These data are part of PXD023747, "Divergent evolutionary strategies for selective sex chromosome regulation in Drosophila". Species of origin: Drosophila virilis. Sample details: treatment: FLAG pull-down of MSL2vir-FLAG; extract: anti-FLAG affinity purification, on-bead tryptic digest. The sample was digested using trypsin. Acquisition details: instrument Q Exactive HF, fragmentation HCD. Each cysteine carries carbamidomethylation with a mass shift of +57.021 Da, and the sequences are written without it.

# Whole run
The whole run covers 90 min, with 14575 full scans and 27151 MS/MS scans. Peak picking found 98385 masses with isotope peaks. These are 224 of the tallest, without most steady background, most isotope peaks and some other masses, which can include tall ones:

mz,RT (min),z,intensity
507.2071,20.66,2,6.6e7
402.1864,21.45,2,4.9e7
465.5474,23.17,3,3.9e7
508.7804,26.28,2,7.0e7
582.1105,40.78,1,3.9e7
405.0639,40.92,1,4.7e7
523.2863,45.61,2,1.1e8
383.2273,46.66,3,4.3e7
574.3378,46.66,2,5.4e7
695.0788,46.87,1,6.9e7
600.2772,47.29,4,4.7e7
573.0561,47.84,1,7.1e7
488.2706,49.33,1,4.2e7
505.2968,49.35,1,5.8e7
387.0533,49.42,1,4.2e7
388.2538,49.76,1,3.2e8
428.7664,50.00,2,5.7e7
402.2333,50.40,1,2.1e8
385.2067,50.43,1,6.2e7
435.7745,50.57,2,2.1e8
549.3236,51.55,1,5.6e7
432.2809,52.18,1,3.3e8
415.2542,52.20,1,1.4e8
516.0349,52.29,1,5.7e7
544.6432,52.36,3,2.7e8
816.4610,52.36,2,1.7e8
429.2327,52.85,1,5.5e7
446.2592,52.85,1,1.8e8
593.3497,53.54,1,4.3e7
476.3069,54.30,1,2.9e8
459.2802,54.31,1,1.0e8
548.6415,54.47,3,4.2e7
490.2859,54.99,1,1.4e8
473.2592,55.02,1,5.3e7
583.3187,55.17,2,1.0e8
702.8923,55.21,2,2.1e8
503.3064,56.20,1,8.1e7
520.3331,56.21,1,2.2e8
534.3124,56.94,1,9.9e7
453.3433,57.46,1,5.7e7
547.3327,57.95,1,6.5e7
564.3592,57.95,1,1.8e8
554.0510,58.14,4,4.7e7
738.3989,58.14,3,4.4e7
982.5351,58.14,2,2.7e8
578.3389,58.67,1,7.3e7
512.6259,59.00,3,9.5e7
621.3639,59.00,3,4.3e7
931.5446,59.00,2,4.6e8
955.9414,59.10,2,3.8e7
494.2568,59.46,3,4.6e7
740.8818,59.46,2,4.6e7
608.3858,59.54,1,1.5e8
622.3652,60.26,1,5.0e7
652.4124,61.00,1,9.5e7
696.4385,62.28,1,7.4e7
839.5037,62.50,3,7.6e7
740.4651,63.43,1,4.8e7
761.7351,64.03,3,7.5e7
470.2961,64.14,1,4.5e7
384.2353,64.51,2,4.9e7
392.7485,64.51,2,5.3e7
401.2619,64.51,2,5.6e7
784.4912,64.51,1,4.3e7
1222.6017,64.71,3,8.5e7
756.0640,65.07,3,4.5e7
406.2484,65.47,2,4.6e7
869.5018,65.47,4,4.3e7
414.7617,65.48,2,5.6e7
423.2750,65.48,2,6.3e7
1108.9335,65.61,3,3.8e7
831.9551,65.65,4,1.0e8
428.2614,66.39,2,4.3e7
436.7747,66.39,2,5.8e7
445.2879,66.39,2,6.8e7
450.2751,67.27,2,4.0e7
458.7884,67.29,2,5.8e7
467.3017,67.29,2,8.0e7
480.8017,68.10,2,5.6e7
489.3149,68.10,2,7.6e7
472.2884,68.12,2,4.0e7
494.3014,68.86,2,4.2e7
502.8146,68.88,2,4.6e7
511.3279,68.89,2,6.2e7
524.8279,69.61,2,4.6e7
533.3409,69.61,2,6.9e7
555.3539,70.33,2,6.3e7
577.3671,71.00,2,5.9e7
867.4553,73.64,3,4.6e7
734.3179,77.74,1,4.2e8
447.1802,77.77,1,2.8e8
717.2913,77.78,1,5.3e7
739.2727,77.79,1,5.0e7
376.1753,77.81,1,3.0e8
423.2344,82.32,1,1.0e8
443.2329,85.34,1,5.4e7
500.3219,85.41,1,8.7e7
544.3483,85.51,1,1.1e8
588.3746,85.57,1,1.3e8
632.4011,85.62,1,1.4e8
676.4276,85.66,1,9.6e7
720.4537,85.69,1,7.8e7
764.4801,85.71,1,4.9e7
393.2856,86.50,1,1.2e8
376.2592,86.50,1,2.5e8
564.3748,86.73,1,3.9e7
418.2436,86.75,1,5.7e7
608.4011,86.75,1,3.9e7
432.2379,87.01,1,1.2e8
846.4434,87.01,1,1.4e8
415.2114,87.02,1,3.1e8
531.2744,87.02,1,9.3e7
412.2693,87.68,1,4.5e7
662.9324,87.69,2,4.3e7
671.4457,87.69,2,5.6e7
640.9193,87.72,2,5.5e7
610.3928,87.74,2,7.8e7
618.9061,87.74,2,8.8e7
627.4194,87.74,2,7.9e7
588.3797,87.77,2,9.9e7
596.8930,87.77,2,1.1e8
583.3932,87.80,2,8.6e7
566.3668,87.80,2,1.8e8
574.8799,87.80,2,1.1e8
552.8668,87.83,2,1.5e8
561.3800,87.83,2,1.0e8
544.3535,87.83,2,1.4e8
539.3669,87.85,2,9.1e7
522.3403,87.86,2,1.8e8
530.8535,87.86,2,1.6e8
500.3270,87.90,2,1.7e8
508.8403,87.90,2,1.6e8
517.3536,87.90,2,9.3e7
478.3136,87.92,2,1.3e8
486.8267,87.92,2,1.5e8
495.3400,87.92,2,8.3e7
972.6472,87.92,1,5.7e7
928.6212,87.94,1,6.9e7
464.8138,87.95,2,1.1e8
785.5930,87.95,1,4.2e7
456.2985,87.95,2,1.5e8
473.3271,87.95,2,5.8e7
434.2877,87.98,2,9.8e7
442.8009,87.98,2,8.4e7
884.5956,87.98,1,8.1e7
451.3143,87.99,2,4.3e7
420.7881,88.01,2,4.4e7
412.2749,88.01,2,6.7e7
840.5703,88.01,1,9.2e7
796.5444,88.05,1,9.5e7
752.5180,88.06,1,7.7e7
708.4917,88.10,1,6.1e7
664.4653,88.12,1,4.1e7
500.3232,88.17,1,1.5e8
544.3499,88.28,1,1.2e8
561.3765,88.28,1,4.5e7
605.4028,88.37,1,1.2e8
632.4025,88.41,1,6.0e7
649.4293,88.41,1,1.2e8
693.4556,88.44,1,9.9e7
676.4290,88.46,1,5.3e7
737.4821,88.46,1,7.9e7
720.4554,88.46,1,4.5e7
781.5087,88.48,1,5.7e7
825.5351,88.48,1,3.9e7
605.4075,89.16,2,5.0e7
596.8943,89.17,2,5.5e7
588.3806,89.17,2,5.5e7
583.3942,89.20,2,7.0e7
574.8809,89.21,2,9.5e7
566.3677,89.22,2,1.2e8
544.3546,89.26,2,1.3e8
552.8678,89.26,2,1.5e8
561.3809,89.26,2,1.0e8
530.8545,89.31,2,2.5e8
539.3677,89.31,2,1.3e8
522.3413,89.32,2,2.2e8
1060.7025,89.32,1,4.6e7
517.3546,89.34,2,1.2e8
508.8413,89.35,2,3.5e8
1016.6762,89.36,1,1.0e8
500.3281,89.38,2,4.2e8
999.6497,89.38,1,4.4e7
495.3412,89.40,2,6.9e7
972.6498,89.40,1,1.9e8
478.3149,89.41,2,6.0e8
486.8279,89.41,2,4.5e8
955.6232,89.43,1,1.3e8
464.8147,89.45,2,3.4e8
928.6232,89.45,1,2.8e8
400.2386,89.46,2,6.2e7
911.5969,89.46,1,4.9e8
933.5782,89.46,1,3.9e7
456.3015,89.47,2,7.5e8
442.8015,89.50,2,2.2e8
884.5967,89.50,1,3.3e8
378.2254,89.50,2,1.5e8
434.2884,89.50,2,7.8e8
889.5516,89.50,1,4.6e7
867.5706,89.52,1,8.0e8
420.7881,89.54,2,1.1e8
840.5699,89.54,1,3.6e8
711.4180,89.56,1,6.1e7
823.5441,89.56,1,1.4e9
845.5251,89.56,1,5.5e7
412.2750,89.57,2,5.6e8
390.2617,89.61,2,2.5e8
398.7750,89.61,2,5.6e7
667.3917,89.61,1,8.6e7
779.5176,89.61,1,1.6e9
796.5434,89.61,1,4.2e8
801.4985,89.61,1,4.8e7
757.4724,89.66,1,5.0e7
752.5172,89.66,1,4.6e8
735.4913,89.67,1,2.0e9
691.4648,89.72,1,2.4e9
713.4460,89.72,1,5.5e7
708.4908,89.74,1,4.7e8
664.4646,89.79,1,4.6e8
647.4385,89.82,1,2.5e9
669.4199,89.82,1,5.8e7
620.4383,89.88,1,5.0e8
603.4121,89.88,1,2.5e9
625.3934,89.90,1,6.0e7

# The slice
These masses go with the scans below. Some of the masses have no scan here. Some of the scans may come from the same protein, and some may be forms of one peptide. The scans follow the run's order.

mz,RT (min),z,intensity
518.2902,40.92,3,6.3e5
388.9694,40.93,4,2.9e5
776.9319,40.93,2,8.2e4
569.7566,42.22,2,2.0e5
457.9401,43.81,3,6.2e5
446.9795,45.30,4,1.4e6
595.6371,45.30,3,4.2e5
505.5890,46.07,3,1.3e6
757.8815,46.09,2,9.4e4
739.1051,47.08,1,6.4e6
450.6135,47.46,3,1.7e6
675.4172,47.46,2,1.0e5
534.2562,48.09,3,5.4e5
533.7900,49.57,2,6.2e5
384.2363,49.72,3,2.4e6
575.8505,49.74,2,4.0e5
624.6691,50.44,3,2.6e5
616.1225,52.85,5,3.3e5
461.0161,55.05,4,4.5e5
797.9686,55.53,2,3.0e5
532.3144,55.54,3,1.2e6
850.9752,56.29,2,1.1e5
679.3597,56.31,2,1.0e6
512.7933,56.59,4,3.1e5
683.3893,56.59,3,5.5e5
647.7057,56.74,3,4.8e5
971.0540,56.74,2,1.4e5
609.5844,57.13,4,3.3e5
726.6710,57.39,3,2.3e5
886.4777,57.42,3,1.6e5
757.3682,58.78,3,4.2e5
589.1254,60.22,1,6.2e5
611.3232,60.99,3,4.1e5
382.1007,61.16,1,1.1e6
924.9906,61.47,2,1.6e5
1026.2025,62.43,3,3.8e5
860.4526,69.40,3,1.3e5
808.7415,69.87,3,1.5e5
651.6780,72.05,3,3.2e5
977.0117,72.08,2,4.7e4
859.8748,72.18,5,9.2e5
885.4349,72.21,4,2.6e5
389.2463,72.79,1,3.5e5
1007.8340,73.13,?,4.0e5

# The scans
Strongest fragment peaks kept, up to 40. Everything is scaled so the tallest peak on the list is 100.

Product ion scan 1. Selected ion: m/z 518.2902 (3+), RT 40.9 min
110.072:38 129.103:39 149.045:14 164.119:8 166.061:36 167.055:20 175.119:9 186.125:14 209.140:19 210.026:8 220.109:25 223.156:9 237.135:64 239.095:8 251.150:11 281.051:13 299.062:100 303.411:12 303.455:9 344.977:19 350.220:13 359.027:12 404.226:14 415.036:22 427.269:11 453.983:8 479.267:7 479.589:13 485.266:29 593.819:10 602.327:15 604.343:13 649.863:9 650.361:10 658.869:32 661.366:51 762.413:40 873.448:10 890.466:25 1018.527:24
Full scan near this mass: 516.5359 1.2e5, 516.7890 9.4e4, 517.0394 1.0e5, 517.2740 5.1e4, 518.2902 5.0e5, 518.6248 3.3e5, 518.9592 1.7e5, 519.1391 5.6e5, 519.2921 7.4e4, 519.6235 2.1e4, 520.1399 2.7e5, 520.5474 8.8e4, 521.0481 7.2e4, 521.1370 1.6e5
Interpreted peaks: 175.119 -> y1; 404.226 -> y3; 604.343 -> y5; 661.366 -> y6; 762.413 -> y7; 890.466 -> y8; 1018.527 -> y9; 602.327 -> y11++; 658.869 -> y12++; 485.266 -> y13+++; 237.135 -> b2; 350.220 -> b3; 873.448 -> y8-NH3; 593.819 -> y11-NH3++; 649.863 -> y12-H2O++; 650.361 -> y12-NH3++; 209.140 -> a2; 186.125 -> internal GK; 223.156 -> internal HL-CO; 251.150 -> internal HL; 427.269 -> internal LGKQ; 110.072 -> imm H
Shortlist:
* VHLGKQQTGSIQTR (99%)
Source protein: Ribosome production factor 2 homolog (Dvir\GJ22542, B4M0W7)

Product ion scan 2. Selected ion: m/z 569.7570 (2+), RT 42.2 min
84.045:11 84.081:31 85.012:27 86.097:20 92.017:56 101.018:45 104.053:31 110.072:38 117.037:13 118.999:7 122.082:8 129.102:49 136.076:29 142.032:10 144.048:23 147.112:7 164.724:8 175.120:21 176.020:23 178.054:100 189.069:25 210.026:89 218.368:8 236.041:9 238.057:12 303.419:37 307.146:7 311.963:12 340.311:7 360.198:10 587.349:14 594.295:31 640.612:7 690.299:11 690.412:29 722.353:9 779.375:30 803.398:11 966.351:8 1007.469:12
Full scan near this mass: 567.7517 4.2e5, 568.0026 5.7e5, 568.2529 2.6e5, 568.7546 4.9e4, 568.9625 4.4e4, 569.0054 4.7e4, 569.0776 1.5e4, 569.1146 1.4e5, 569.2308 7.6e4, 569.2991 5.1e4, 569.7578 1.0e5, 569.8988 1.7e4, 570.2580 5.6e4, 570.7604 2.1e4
Interpreted peaks: 175.120 -> y1; 360.198 -> y3; 594.295 -> y5; 722.353 -> y7; 779.375 -> y8; 1007.469 -> y11; 189.069 -> b2; 84.045 -> imm Q-NH3; 104.053 -> imm M
Shortlist:
* MGGNGGASFGQR (99%)
Source protein: Uncharacterized protein, isoform A (Dvir\GJ24112, B4M0T4)

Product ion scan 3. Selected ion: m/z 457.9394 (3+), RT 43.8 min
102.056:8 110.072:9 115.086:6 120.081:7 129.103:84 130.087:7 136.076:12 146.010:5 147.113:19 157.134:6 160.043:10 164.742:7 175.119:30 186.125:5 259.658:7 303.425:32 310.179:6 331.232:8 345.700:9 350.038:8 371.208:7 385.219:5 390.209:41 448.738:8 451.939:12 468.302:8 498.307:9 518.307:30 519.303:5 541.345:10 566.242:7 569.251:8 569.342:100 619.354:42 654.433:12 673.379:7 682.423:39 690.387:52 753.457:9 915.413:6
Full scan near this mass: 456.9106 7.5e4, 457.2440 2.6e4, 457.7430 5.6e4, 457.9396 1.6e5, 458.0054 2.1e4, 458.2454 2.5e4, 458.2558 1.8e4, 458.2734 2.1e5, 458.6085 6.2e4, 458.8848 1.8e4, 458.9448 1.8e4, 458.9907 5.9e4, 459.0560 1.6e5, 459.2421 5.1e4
Interpreted peaks: 175.119 -> y1; 390.209 -> y3; 518.307 -> y4; 259.658 -> y4++; 619.354 -> y5; 310.179 -> y5++; 690.387 -> y6; 345.700 -> y6++; 385.219 -> b3; 498.307 -> b4; 569.342 -> b5; 682.423 -> b6; 753.457 -> b7; 541.345 -> a5; 654.433 -> a6; 451.939 -> parent-H2O+++
Shortlist:
* LRDIAIATKNTR (99%)
Source protein: AAA+ ATPase domain-containing protein (Dvir\GJ23507, B4LWT4)

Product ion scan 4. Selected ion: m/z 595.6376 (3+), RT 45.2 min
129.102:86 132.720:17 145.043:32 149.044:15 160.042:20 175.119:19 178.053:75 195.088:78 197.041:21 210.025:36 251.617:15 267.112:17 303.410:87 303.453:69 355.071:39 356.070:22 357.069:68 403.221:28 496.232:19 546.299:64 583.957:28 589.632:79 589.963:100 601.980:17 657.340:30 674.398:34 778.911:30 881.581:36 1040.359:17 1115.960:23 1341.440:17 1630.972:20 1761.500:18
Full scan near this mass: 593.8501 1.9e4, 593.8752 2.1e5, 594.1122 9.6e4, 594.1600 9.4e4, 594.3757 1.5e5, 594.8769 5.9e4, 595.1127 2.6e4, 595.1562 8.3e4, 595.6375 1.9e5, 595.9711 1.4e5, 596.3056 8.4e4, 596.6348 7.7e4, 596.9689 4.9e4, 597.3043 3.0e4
Interpreted peaks: 175.119 -> y1; 546.299 -> y4; 674.398 -> y5; 403.221 -> y6++; 657.340 -> y10++; 589.632 -> parent-H2O+++; 589.963 -> parent-NH3+++
Shortlist:
* QTIEHEIEMKEKNR (90%)
Source protein: AAA+ ATPase domain-containing protein (Dvir\GJ23507, B4LWT4)

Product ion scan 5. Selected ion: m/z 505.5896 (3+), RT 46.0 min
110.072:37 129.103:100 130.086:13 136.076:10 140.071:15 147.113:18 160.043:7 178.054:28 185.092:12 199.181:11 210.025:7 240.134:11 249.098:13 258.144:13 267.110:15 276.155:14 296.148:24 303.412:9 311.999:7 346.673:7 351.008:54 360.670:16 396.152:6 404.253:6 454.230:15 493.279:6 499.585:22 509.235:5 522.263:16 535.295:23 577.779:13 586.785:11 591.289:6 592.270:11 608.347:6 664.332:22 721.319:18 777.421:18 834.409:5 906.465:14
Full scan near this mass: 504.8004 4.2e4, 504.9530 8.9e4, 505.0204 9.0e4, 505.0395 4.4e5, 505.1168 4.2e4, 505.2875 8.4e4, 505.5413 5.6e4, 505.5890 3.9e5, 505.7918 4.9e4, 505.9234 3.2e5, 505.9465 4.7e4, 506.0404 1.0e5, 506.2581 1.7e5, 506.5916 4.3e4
Relative to scan 4, the neutral mass is about 270.14 Da lighter. Moved by the same mass, divided by the ion's charge: that scan's y4 to 276.155 (y2 here), y5 to 404.253 (y3 here), y10++ to 522.263 (y8++ here).
Interpreted peaks: 147.113 -> y1; 276.155 -> y2; 404.253 -> y3; 535.295 -> y4; 664.332 -> y5; 777.421 -> y6; 906.465 -> y7; 522.263 -> y8++; 586.785 -> y9++; 129.103 -> y1-H2O; 130.086 -> y1-NH3; 258.144 -> y2-H2O; 577.779 -> y9-H2O++; 454.230 -> b4-H2O; 591.289 -> b5-H2O; 592.270 -> b5-NH3; 296.148 -> b5-H2O++; 721.319 -> b6-NH3; 360.670 -> b6-H2O++; 834.409 -> b7-NH3; 499.585 -> parent-H2O+++; 249.098 -> internal EH-H2O; 267.110 -> internal EH; 396.152 -> internal EHE; 509.235 -> internal IEHE; 110.072 -> imm H
Shortlist:
* QTIEHEIEMKEK (99%)
Source protein: AAA+ ATPase domain-containing protein (Dvir\GJ23507, B4LWT4)

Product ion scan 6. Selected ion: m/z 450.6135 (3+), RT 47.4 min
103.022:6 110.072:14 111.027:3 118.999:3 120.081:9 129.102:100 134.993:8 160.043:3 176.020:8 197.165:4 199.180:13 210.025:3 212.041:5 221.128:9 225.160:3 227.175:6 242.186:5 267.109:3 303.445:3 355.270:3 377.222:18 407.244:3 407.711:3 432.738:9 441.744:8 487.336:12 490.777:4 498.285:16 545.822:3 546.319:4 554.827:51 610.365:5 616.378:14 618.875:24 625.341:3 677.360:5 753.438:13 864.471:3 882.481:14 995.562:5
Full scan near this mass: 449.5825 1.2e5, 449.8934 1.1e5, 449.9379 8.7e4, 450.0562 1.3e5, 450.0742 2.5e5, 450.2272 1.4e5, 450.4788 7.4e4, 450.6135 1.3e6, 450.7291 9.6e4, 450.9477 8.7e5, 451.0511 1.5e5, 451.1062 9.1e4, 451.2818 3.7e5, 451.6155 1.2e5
Interpreted peaks: 487.336 -> y4; 616.378 -> y5; 753.438 -> y6; 377.222 -> y6++; 882.481 -> y7; 441.744 -> y7++; 995.562 -> y8; 498.285 -> y8++; 554.827 -> y9++; 618.875 -> y10++; 242.186 -> b2; 355.270 -> b3; 129.102 -> y1-H2O; 864.471 -> y7-H2O; 432.738 -> y7-H2O++; 545.822 -> y9-H2O++; 546.319 -> y9-NH3++; 610.365 -> y10-NH3++; 225.160 -> b2-NH3; 199.180 -> internal LL-CO; 227.175 -> internal LL; 267.109 -> internal EH; 110.072 -> imm H
Shortlist:
* LKLLEHELRAK (99%)
Source protein: AAA+ ATPase domain-containing protein (Dvir\GJ23507, B4LWT4)

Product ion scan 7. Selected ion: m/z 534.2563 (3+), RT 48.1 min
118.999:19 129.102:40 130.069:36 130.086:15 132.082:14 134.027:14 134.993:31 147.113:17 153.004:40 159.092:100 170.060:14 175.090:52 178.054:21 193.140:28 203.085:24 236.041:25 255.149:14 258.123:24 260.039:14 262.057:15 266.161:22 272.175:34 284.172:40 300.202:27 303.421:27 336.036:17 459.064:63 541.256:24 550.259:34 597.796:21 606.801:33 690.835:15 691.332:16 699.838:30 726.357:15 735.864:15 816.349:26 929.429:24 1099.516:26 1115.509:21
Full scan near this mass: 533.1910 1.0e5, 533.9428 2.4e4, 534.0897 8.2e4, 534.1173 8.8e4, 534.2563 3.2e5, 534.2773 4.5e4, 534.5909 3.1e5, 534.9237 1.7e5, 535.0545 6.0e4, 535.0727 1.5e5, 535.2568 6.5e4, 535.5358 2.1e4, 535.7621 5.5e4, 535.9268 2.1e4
Interpreted peaks: 147.113 -> y1; 284.172 -> y2; 1099.516 -> y9; 550.259 -> y9++; 606.801 -> y10++; 699.838 -> y11++; 203.085 -> b2; 129.102 -> y1-H2O; 130.086 -> y1-NH3; 266.161 -> y2-H2O; 541.256 -> y9-H2O++; 597.796 -> y10-H2O++; 690.835 -> y11-H2O++; 691.332 -> y11-NH3++; 726.357 -> y12-H2O++; 175.090 -> a2; 258.123 -> internal AW; 159.092 -> imm W
Shortlist:
* MAWLSEQERADHK (90%)
Source protein: AAA+ ATPase domain-containing protein (Dvir\GJ23507, B4LWT4)

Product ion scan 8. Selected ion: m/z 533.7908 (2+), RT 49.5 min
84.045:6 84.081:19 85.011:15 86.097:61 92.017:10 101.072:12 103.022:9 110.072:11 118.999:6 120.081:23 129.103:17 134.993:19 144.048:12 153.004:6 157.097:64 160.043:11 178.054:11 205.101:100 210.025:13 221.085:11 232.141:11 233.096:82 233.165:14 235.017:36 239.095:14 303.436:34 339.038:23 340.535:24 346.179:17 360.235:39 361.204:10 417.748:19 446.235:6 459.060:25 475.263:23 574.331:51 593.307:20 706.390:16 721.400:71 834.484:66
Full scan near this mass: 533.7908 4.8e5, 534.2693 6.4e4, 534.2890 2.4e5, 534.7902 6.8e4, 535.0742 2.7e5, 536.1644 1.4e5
Interpreted peaks: 360.235 -> y3; 475.263 -> y4; 574.331 -> y5; 721.400 -> y6; 361.204 -> y6++; 834.484 -> y7; 417.748 -> y7++; 233.096 -> b2; 346.179 -> b3; 129.103 -> y1-H2O; 205.101 -> a2; 84.081 -> imm K-NH3; 86.097 -> imm L/I; 120.081 -> imm F
Shortlist:
* TMLFVDGRK (99%)
Source protein: Ribosome production factor 2 homolog (Dvir\GJ22542, B4M0W7)

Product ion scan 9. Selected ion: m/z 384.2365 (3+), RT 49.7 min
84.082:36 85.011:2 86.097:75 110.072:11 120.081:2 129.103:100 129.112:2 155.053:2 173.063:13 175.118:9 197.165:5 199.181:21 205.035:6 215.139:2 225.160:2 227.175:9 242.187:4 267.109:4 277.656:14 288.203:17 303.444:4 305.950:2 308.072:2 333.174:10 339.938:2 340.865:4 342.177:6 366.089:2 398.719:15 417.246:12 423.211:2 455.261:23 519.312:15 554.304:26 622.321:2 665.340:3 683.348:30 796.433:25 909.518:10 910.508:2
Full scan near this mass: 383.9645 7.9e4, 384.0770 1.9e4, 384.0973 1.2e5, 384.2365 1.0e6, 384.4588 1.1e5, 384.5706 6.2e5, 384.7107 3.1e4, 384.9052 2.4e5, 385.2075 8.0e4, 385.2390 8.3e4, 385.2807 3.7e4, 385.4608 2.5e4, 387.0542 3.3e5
Compared with scan 6, this peptide measures about 199.13 Da lighter. Shared peaks include that scan's b2. Moved by the same mass, divided by the ion's charge: scan 6's y4 to 288.203 (y2 here), y5 to 417.246 (y3 here), y6 to 554.304 (y4 here), y6++ to 277.656 (y4++ here), y7 to 683.348 (y5 here).
Interpreted peaks: 175.118 -> y1; 288.203 -> y2; 417.246 -> y3; 554.304 -> y4; 277.656 -> y4++; 683.348 -> y5; 342.177 -> y5++; 796.433 -> y6; 398.719 -> y6++; 909.518 -> y7; 455.261 -> y7++; 519.312 -> y8++; 242.187 -> b2; 665.340 -> y5-H2O; 333.174 -> y5-H2O++; 225.160 -> b2-NH3; 199.181 -> internal LL-CO; 227.175 -> internal LL; 267.109 -> internal EH; 84.082 -> imm K-NH3; 86.097 -> imm L/I; 110.072 -> imm H
Shortlist:
* LKLLEHELR (99%)
Source protein: AAA+ ATPase domain-containing protein (Dvir\GJ23507, B4LWT4)

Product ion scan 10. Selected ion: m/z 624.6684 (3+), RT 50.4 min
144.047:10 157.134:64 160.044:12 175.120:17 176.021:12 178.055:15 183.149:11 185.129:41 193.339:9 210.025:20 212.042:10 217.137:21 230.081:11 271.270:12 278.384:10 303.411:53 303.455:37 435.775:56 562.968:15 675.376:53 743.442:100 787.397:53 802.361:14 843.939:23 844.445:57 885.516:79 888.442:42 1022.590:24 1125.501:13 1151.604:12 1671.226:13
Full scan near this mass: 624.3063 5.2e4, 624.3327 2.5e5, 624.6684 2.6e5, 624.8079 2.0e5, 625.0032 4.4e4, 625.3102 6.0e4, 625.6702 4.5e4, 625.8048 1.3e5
Interpreted peaks: 175.120 -> y1; 675.376 -> y6; 885.516 -> y8; 787.397 -> y14++; 843.939 -> y15++; 185.129 -> b2; 157.134 -> a2; 844.445 -> y15++ iso1
Shortlist:
* ALLGNNHEHPLSSVVQR as its M+1 isotope (90%)
Source protein: E3 SUMO-protein ligase RanBP2 (Dvir\GJ24715, B4M5G2)

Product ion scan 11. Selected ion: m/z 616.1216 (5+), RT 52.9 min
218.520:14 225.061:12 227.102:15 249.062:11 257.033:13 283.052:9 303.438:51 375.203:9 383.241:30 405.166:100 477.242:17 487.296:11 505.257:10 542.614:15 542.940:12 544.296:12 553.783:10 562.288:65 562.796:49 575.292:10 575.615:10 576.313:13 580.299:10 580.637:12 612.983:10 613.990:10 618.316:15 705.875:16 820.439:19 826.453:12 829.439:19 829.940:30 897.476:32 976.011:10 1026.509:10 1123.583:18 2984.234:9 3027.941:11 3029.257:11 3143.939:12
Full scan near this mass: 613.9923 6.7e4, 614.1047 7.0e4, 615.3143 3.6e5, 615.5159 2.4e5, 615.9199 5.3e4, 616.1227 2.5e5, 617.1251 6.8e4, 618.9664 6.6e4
Interpreted peaks: nothing assigned
Shortlist: none found

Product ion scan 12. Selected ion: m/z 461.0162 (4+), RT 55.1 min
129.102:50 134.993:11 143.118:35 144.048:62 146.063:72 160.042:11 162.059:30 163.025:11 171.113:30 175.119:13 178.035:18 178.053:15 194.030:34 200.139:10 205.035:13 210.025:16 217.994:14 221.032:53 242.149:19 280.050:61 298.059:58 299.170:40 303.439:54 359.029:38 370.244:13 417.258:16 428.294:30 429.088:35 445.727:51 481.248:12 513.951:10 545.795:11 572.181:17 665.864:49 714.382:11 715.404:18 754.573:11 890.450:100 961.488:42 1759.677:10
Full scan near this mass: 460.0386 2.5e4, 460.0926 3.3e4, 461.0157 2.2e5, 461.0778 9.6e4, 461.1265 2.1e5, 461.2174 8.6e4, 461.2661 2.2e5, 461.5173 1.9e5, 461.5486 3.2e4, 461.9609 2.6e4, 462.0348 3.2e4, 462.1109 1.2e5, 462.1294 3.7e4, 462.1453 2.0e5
Interpreted peaks: 417.258 -> y3; 890.450 -> y8; 445.727 -> y8++; 961.488 -> y9; 481.248 -> y9++; 665.864 -> y13++; 715.404 -> y14++; 171.113 -> b2; 129.102 -> y1-H2O; 143.118 -> a2; 242.149 -> internal VAA; 299.170 -> internal GLQ; 370.244 -> internal AAVK
Shortlist:
* IGLQVAAVKAPGFGDNRK (90%)
Source protein: Heat shock protein 60 (Dvir\GJ15640, B4MAL6)

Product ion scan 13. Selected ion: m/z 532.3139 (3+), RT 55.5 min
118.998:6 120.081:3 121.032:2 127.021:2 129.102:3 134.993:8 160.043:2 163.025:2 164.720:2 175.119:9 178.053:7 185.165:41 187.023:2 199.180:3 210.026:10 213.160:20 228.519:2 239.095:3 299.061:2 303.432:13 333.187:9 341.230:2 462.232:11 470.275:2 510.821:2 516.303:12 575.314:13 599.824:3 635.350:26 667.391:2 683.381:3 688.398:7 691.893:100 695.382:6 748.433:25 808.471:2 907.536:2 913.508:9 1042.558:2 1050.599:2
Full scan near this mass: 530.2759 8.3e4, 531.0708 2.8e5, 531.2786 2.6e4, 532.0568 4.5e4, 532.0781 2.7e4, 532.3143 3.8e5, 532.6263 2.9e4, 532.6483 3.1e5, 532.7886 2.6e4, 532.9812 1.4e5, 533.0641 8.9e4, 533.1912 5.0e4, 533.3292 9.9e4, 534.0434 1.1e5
Interpreted peaks: 175.119 -> y1; 333.187 -> y3; 462.232 -> y4; 575.314 -> y5; 688.398 -> y6; 913.508 -> y8; 1042.558 -> y9; 599.824 -> y10++; 635.350 -> y11++; 691.893 -> y12++; 748.433 -> y13++; 213.160 -> b2; 907.536 -> b8; 683.381 -> y12-NH3++; 185.165 -> a2; 341.230 -> internal LAR; 470.275 -> internal LARE
Shortlist:
* VLLAREPQLIESAR (99%)
Source protein: Ribosome production factor 2 homolog (Dvir\GJ22542, B4M0W7)

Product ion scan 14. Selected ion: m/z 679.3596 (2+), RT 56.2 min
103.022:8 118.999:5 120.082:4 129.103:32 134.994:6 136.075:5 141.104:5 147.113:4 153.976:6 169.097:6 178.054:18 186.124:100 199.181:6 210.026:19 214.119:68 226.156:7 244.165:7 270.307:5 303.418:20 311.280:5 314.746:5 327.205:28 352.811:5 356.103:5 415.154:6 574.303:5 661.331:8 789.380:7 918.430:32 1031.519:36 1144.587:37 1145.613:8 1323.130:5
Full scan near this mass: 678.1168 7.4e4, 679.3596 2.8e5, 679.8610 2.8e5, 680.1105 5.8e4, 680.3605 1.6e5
Interpreted peaks: 147.113 -> y1; 244.165 -> y2; 574.303 -> y5; 661.331 -> y6; 789.380 -> y7; 918.430 -> y8; 1031.519 -> y9; 1144.587 -> y10; 214.119 -> b2; 327.205 -> b3; 129.103 -> y1-H2O; 226.156 -> y2-H2O; 186.124 -> a2
Shortlist:
* NVIIEQSWGSPK (99%)
Source protein: Heat shock protein 60 (Dvir\GJ15640, B4MAL6)

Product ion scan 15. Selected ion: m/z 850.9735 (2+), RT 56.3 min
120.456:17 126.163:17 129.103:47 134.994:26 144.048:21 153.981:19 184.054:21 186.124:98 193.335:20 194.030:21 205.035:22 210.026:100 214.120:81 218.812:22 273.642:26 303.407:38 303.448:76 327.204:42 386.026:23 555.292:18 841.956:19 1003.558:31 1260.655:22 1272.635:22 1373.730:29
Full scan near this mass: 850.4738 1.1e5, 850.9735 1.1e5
Interpreted peaks: 1003.558 -> y9; 1260.655 -> y11; 1373.730 -> y12; 214.120 -> b2; 327.204 -> b3; 129.103 -> y1-H2O; 186.124 -> a2; 841.956 -> parent-NH3++
Shortlist:
* NVIIEQSWGSPKITK as its M+1 isotope (90%)
Source protein: Heat shock protein 60 (Dvir\GJ15640, B4MAL6)

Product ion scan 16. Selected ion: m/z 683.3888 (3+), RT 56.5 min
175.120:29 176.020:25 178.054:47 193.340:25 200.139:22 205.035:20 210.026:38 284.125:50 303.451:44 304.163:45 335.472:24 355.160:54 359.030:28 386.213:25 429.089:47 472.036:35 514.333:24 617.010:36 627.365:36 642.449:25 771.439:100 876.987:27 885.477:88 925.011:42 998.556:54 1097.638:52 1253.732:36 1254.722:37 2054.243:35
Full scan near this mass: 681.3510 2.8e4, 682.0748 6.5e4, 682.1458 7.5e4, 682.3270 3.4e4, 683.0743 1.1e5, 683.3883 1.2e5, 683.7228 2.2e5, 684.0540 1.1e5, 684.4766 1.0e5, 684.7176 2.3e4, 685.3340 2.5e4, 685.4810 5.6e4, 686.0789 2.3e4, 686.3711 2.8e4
Interpreted peaks: 175.120 -> y1; 304.163 -> y2; 771.439 -> y6; 885.477 -> y7; 998.556 -> y8; 1097.638 -> y9; 1253.732 -> y11; 627.365 -> y11++; 925.011 -> y17++; 617.010 -> y17+++; 200.139 -> b2; 284.125 -> internal PAD; 355.160 -> internal PADA
Shortlist:
* AKPADALQGVVLNPKLEER (90%)
Source protein: AAA+ ATPase domain-containing protein (Dvir\GJ23507, B4LWT4)

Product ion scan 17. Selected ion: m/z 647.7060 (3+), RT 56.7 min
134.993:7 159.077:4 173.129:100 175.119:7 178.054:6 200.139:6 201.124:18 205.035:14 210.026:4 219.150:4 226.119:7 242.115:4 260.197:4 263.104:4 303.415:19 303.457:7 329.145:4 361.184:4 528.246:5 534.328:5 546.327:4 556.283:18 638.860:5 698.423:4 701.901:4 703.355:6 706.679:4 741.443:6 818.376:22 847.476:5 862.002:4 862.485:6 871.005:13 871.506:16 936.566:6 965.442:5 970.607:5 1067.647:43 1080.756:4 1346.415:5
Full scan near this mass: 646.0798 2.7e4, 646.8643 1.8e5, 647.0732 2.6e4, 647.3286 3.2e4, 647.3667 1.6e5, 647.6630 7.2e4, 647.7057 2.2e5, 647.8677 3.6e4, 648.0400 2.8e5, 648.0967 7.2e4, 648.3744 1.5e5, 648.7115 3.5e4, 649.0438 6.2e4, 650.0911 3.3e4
Interpreted peaks: 260.197 -> y2; 546.327 -> y5; 970.607 -> y9; 1067.647 -> y10; 534.328 -> y10++; 741.443 -> y15++; 871.005 -> y18++; 201.124 -> b2; 862.002 -> y18-H2O++; 862.485 -> y18-NH3++; 173.129 -> a2; 159.077 -> internal TG; 200.139 -> internal AK; 871.506 -> y18++ iso1
Shortlist:
* SITGTSGAAKPPLTLTANKL (90%)
Source protein: AAA+ ATPase domain-containing protein (Dvir\GJ23507, B4LWT4)

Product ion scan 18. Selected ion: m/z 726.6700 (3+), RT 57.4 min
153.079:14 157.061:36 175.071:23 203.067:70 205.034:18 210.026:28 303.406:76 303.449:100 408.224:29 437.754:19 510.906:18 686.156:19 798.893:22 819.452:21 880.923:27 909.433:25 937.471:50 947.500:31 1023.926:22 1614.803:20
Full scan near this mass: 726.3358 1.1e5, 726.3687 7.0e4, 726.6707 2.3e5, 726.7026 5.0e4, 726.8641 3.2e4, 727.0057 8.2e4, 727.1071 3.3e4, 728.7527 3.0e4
Interpreted peaks: 408.224 -> y3; 798.893 -> y13++; 203.067 -> b2; 175.071 -> a2
Shortlist:
* SDTGGYFGLTHQDDFKNFK as its M+1 isotope (60%)
Source protein: E3 SUMO-protein ligase RanBP2 (Dvir\GJ24715, B4M5G2), if the peptide is right

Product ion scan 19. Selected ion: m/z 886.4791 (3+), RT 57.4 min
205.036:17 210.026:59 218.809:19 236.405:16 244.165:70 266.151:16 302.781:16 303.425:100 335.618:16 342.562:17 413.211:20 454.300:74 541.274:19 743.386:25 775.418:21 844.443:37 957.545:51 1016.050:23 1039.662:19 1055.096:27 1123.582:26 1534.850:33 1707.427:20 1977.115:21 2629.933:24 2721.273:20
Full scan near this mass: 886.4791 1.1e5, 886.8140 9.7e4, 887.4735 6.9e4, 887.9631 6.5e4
Interpreted peaks: 244.165 -> y2; 454.300 -> y4; 743.386 -> y7; 844.443 -> y8; 1534.850 -> y15; 413.211 -> b4; 541.274 -> b5; 1123.582 -> b10; 266.151 -> internal PPA
Shortlist:
* ALNNQPVEKEPPANVVITSSDPLPK (90%)
Source protein: E3 SUMO-protein ligase RanBP2 (Dvir\GJ24715, B4M5G2)

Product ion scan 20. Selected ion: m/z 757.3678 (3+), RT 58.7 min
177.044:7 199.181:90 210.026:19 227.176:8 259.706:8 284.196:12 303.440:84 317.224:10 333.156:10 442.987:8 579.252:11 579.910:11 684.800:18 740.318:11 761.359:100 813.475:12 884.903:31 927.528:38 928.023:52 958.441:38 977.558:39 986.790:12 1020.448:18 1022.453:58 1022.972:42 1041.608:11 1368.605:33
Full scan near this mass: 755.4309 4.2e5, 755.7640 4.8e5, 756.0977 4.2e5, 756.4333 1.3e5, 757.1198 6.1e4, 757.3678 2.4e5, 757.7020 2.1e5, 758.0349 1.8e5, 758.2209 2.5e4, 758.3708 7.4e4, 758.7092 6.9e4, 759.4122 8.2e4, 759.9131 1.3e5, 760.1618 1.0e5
Interpreted peaks: 761.359 -> y7; 1020.448 -> y10; 579.252 -> y11++; 1368.605 -> y13; 684.800 -> y13++; 884.903 -> y17++; 958.441 -> y18++; 1022.453 -> y20++; 227.176 -> b2; 284.196 -> b3; 740.318 -> y14-H2O++; 199.181 -> a2; 333.156 -> internal GAFG
Shortlist:
* LIGAFGLTEPNHGSDPAGMETR (90%)
Source protein: glutaryl-CoA dehydrogenase (ETF) (Dvir\GJ17894, B4M9K9)

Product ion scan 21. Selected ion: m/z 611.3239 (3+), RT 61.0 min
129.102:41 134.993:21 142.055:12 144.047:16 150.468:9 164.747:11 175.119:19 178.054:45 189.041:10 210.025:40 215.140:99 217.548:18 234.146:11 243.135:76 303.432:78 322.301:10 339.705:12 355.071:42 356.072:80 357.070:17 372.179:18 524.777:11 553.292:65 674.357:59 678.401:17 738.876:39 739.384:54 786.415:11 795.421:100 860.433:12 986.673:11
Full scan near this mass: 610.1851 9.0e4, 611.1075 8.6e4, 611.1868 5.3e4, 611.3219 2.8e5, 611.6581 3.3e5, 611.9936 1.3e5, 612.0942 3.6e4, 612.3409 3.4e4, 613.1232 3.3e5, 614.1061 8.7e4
Interpreted peaks: 175.119 -> y1; 678.401 -> y5; 339.705 -> y5++; 524.777 -> y9++; 553.292 -> y10++; 674.357 -> y12++; 738.876 -> y13++; 795.421 -> y14++; 243.135 -> b2; 786.415 -> y14-H2O++; 215.140 -> a2; 372.179 -> internal ELE; 739.384 -> y13++ iso1
Shortlist:
* IELEEIGPSADFSIRR (90%)
Source protein: Ribosome production factor 2 homolog (Dvir\GJ22542, B4M0W7)

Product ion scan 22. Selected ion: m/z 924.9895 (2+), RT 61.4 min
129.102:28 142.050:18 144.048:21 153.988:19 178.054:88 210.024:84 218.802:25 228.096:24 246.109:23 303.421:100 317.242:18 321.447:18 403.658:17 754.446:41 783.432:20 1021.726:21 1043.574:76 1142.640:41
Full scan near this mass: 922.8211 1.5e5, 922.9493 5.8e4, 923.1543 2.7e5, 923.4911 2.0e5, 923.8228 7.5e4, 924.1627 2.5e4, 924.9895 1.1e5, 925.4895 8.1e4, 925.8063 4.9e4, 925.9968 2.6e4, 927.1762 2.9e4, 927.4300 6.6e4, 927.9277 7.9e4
Interpreted peaks: 754.446 -> y8; 1043.574 -> y11; 1142.640 -> y12; 246.109 -> b3; 129.102 -> y1-H2O; 228.096 -> b3-H2O
Shortlist:
* SSAINSFVTSTPAASALPK (60%)
Source protein: E3 SUMO-protein ligase RanBP2 (Dvir\GJ24715, B4M5G2), if the peptide is right

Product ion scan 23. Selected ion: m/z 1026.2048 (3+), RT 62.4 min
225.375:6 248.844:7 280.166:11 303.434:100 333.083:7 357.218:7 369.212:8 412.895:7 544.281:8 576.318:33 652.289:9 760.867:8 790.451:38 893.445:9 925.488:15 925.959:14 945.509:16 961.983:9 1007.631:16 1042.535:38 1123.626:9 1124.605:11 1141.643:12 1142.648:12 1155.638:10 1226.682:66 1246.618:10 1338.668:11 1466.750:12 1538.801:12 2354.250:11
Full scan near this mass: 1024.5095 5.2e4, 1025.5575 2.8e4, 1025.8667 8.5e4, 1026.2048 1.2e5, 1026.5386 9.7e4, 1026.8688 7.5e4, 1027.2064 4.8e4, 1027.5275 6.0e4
Interpreted peaks: 576.318 -> y5; 790.451 -> y7; 1338.668 -> y12; 1466.750 -> y13; 945.509 -> b9; 1155.638 -> b11; 1226.682 -> b12; 1538.801 -> b16; 760.867 -> y14-NH3++; 544.281 -> internal PPSVY
Shortlist:
* AKTTPPSVYPLAPGSAAQTNSM[Oxidation]VTLGCLVK as its M+1 isotope (85%)

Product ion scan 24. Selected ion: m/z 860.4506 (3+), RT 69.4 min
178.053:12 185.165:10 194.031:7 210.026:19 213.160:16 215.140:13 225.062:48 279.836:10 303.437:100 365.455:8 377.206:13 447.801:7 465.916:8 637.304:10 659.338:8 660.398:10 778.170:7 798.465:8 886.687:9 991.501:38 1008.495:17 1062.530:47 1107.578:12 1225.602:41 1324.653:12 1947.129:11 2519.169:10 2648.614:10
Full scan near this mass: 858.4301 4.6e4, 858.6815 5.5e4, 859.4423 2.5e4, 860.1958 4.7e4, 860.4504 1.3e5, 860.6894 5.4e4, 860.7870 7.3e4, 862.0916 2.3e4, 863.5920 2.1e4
Interpreted peaks: 377.206 -> y3; 660.398 -> y6; 991.501 -> y9; 1062.530 -> y10; 1225.602 -> y11; 1324.653 -> y12; 798.465 -> b8; 215.140 -> a2
Shortlist:
* EISKLGVAWQAAVYASEDGLLTEK as its M+1 isotope (85%)
* EISKLGVAWQ[Deamidated]AAVYASEDGLLTEK (5%)
Source protein: AAA+ ATPase domain-containing protein (Dvir\GJ23507, B4LWT4)

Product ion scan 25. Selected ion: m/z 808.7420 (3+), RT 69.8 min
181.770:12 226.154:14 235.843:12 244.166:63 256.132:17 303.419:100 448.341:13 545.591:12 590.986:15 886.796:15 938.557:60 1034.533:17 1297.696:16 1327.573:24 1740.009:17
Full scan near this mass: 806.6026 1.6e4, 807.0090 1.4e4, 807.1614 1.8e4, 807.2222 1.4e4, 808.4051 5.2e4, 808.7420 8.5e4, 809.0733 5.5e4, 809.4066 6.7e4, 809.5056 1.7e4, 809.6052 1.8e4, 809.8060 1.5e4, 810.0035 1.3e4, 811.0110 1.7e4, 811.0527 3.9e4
Interpreted peaks: 244.166 -> y2; 938.557 -> y8; 256.132 -> b3; 226.154 -> y2-H2O
Shortlist:
* ASPTGMIMMDDVHVPEELLLPK as its M+1 isotope (60%)
Source protein: glutaryl-CoA dehydrogenase (ETF) (Dvir\GJ17894, B4M9K9), if the peptide is right

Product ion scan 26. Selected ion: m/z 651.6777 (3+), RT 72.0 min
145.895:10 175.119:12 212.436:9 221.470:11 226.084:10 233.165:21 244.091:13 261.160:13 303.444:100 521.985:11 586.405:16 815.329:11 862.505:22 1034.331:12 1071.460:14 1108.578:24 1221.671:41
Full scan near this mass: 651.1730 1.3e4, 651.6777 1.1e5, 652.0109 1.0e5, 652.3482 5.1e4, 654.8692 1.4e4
Interpreted peaks: 175.119 -> y1; 586.405 -> y5; 862.505 -> y7; 1108.578 -> y9; 1221.671 -> y10; 261.160 -> b2; 233.165 -> a2; 226.084 -> internal EN-H2O; 244.091 -> internal EN
Shortlist:
* IFENEVLDMFELGIKR (90%)
Source protein: Ribosome production factor 2 homolog (Dvir\GJ22542, B4M0W7)

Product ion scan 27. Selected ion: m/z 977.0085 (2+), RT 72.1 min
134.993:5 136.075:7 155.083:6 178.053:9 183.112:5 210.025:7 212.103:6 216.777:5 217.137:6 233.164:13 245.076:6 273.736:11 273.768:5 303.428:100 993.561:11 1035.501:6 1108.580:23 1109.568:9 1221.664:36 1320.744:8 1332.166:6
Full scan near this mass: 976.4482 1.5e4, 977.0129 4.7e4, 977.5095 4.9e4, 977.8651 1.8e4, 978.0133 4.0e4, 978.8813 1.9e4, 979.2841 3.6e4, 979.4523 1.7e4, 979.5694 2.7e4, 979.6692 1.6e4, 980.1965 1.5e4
Interpreted peaks: 993.561 -> y8; 1108.580 -> y9; 1221.664 -> y10; 1320.744 -> y11; 233.164 -> a2
Shortlist:
* IFENEVLDMFELGIKR (90%)
Source protein: Ribosome production factor 2 homolog (Dvir\GJ22542, B4M0W7)

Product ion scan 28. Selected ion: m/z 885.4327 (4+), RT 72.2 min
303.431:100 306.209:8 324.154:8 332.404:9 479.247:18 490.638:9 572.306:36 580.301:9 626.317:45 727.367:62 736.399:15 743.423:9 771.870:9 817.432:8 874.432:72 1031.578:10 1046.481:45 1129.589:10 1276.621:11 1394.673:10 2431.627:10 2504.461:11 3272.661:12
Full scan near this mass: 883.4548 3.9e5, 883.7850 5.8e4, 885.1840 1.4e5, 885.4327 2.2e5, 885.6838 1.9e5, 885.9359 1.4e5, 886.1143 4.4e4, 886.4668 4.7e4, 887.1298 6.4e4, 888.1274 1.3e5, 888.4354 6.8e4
Interpreted peaks: 479.247 -> y5; 626.317 -> y6; 727.367 -> y7; 874.432 -> y8; 1129.589 -> y11; 572.306 -> b5; 1046.481 -> b9
Shortlist:
* KNDITPFDDPSSLEFLTMKNDAALFTFGSTSK as its M+1 isotope (50%)
* KNDITPFDDPSSLEFLTMKN[Deamidated]DAALFTFGSTSK (10%)
Source protein: Ribosome production factor 2 homolog (Dvir\GJ22542, B4M0W7), if the peptide is right

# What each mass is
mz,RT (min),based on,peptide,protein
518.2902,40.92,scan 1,VHLGKQQTGSIQTR,Ribosome production factor 2 homolog (B4M0W7)
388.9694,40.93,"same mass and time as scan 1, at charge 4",VHLGKQQTGSIQTR,Ribosome production factor 2 homolog (B4M0W7)
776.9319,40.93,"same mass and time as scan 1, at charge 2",VHLGKQQTGSIQTR,Ribosome production factor 2 homolog (B4M0W7)
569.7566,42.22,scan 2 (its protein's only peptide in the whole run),MGGNGGASFGQR,"Uncharacterized protein, isoform A (B4M0T4) (rests on one peptide)"
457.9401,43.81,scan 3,LRDIAIATKNTR,AAA+ ATPase domain-containing protein (B4LWT4)
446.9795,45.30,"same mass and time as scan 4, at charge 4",QTIEHEIEMKEKNR,AAA+ ATPase domain-containing protein (B4LWT4)
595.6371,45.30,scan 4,QTIEHEIEMKEKNR,AAA+ ATPase domain-containing protein (B4LWT4)
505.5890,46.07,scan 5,QTIEHEIEMKEK,AAA+ ATPase domain-containing protein (B4LWT4)
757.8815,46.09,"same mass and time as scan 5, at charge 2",QTIEHEIEMKEK,AAA+ ATPase domain-containing protein (B4LWT4)
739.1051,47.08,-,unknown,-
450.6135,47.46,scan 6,LKLLEHELRAK,AAA+ ATPase domain-containing protein (B4LWT4)
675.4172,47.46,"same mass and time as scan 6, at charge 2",LKLLEHELRAK,AAA+ ATPase domain-containing protein (B4LWT4)
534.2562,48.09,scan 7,MAWLSEQERADHK,AAA+ ATPase domain-containing protein (B4LWT4)
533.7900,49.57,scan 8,TMLFVDGRK,Ribosome production factor 2 homolog (B4M0W7)
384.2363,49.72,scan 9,LKLLEHELR,AAA+ ATPase domain-containing protein (B4LWT4)
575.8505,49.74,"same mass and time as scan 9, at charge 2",LKLLEHELR,AAA+ ATPase domain-containing protein (B4LWT4)
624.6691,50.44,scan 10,ALLGNNHEHPLSSVVQR as its M+1 isotope,E3 SUMO-protein ligase RanBP2 (B4M5G2)
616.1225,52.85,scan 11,unknown,-
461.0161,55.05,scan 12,IGLQVAAVKAPGFGDNRK,Heat shock protein 60 (B4MAL6)
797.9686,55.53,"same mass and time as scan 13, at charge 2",VLLAREPQLIESAR,Ribosome production factor 2 homolog (B4M0W7)
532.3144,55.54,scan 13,VLLAREPQLIESAR,Ribosome production factor 2 homolog (B4M0W7)
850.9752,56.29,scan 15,NVIIEQSWGSPKITK as its M+1 isotope,Heat shock protein 60 (B4MAL6)
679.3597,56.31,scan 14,NVIIEQSWGSPK,Heat shock protein 60 (B4MAL6)
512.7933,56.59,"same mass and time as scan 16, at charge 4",AKPADALQGVVLNPKLEER,AAA+ ATPase domain-containing protein (B4LWT4)
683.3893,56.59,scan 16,AKPADALQGVVLNPKLEER,AAA+ ATPase domain-containing protein (B4LWT4)
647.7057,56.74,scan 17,SITGTSGAAKPPLTLTANKL,AAA+ ATPase domain-containing protein (B4LWT4)
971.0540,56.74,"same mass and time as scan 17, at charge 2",SITGTSGAAKPPLTLTANKL,AAA+ ATPase domain-containing protein (B4LWT4)
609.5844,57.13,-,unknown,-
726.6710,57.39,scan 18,SDTGGYFGLTHQDDFKNFK as its M+1 isotope (uncertain),"E3 SUMO-protein ligase RanBP2 (B4M5G2), if the peptide is right"
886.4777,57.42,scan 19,ALNNQPVEKEPPANVVITSSDPLPK,E3 SUMO-protein ligase RanBP2 (B4M5G2)
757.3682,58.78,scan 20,LIGAFGLTEPNHGSDPAGMETR,glutaryl-CoA dehydrogenase (ETF) (B4M9K9)
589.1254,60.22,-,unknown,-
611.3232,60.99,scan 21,IELEEIGPSADFSIRR,Ribosome production factor 2 homolog (B4M0W7)
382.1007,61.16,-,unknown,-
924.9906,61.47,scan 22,SSAINSFVTSTPAASALPK (uncertain),"E3 SUMO-protein ligase RanBP2 (B4M5G2), if the peptide is right"
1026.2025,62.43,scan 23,AKTTPPSVYPLAPGSAAQTNSM[Oxidation]VTLGCLVK as its M+1 isotope,-
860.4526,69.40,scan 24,EISKLGVAWQAAVYASEDGLLTEK as its M+1 isotope,AAA+ ATPase domain-containing protein (B4LWT4)
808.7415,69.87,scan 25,ASPTGMIMMDDVHVPEELLLPK as its M+1 isotope (uncertain),"glutaryl-CoA dehydrogenase (ETF) (B4M9K9), if the peptide is right"
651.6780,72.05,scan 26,IFENEVLDMFELGIKR,Ribosome production factor 2 homolog (B4M0W7)
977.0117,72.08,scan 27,IFENEVLDMFELGIKR,Ribosome production factor 2 homolog (B4M0W7)
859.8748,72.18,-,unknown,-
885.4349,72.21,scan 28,KNDITPFDDPSSLEFLTMKNDAALFTFGSTSK as its M+1 isotope (uncertain),"Ribosome production factor 2 homolog (B4M0W7), if the peptide is right"
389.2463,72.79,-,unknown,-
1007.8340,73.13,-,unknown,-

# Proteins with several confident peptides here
- Scans 1, 8, 13, 21, 26 and 27: 5 peptides of Ribosome production factor 2 homolog (Dvir\GJ22542, B4M0W7). These scans cover residues 17-39, 107-122, 212-227 and 266-279 of its 314 residues. Scan 28 may belong here too.
- Scans 3, 4, 5, 6, 7, 9, 16, 17 and 24: 9 peptides of AAA+ ATPase domain-containing protein (Dvir\GJ23507, B4LWT4). These scans cover residues 174-198, 311-341, 531-554 and 571-603 of its 603 residues.
- Scans 10 and 19: 2 peptides of E3 SUMO-protein ligase RanBP2 (Dvir\GJ24715, B4M5G2). These scans cover residues 762-778 and 1138-1162 of its 2668 residues. Scans 18 and 22 may belong here too.
- Scans 12, 14 and 15: 3 peptides of Heat shock protein 60 (Dvir\GJ15640, B4MAL6). These scans cover residues 57-71 and 289-306 of its 573 residues.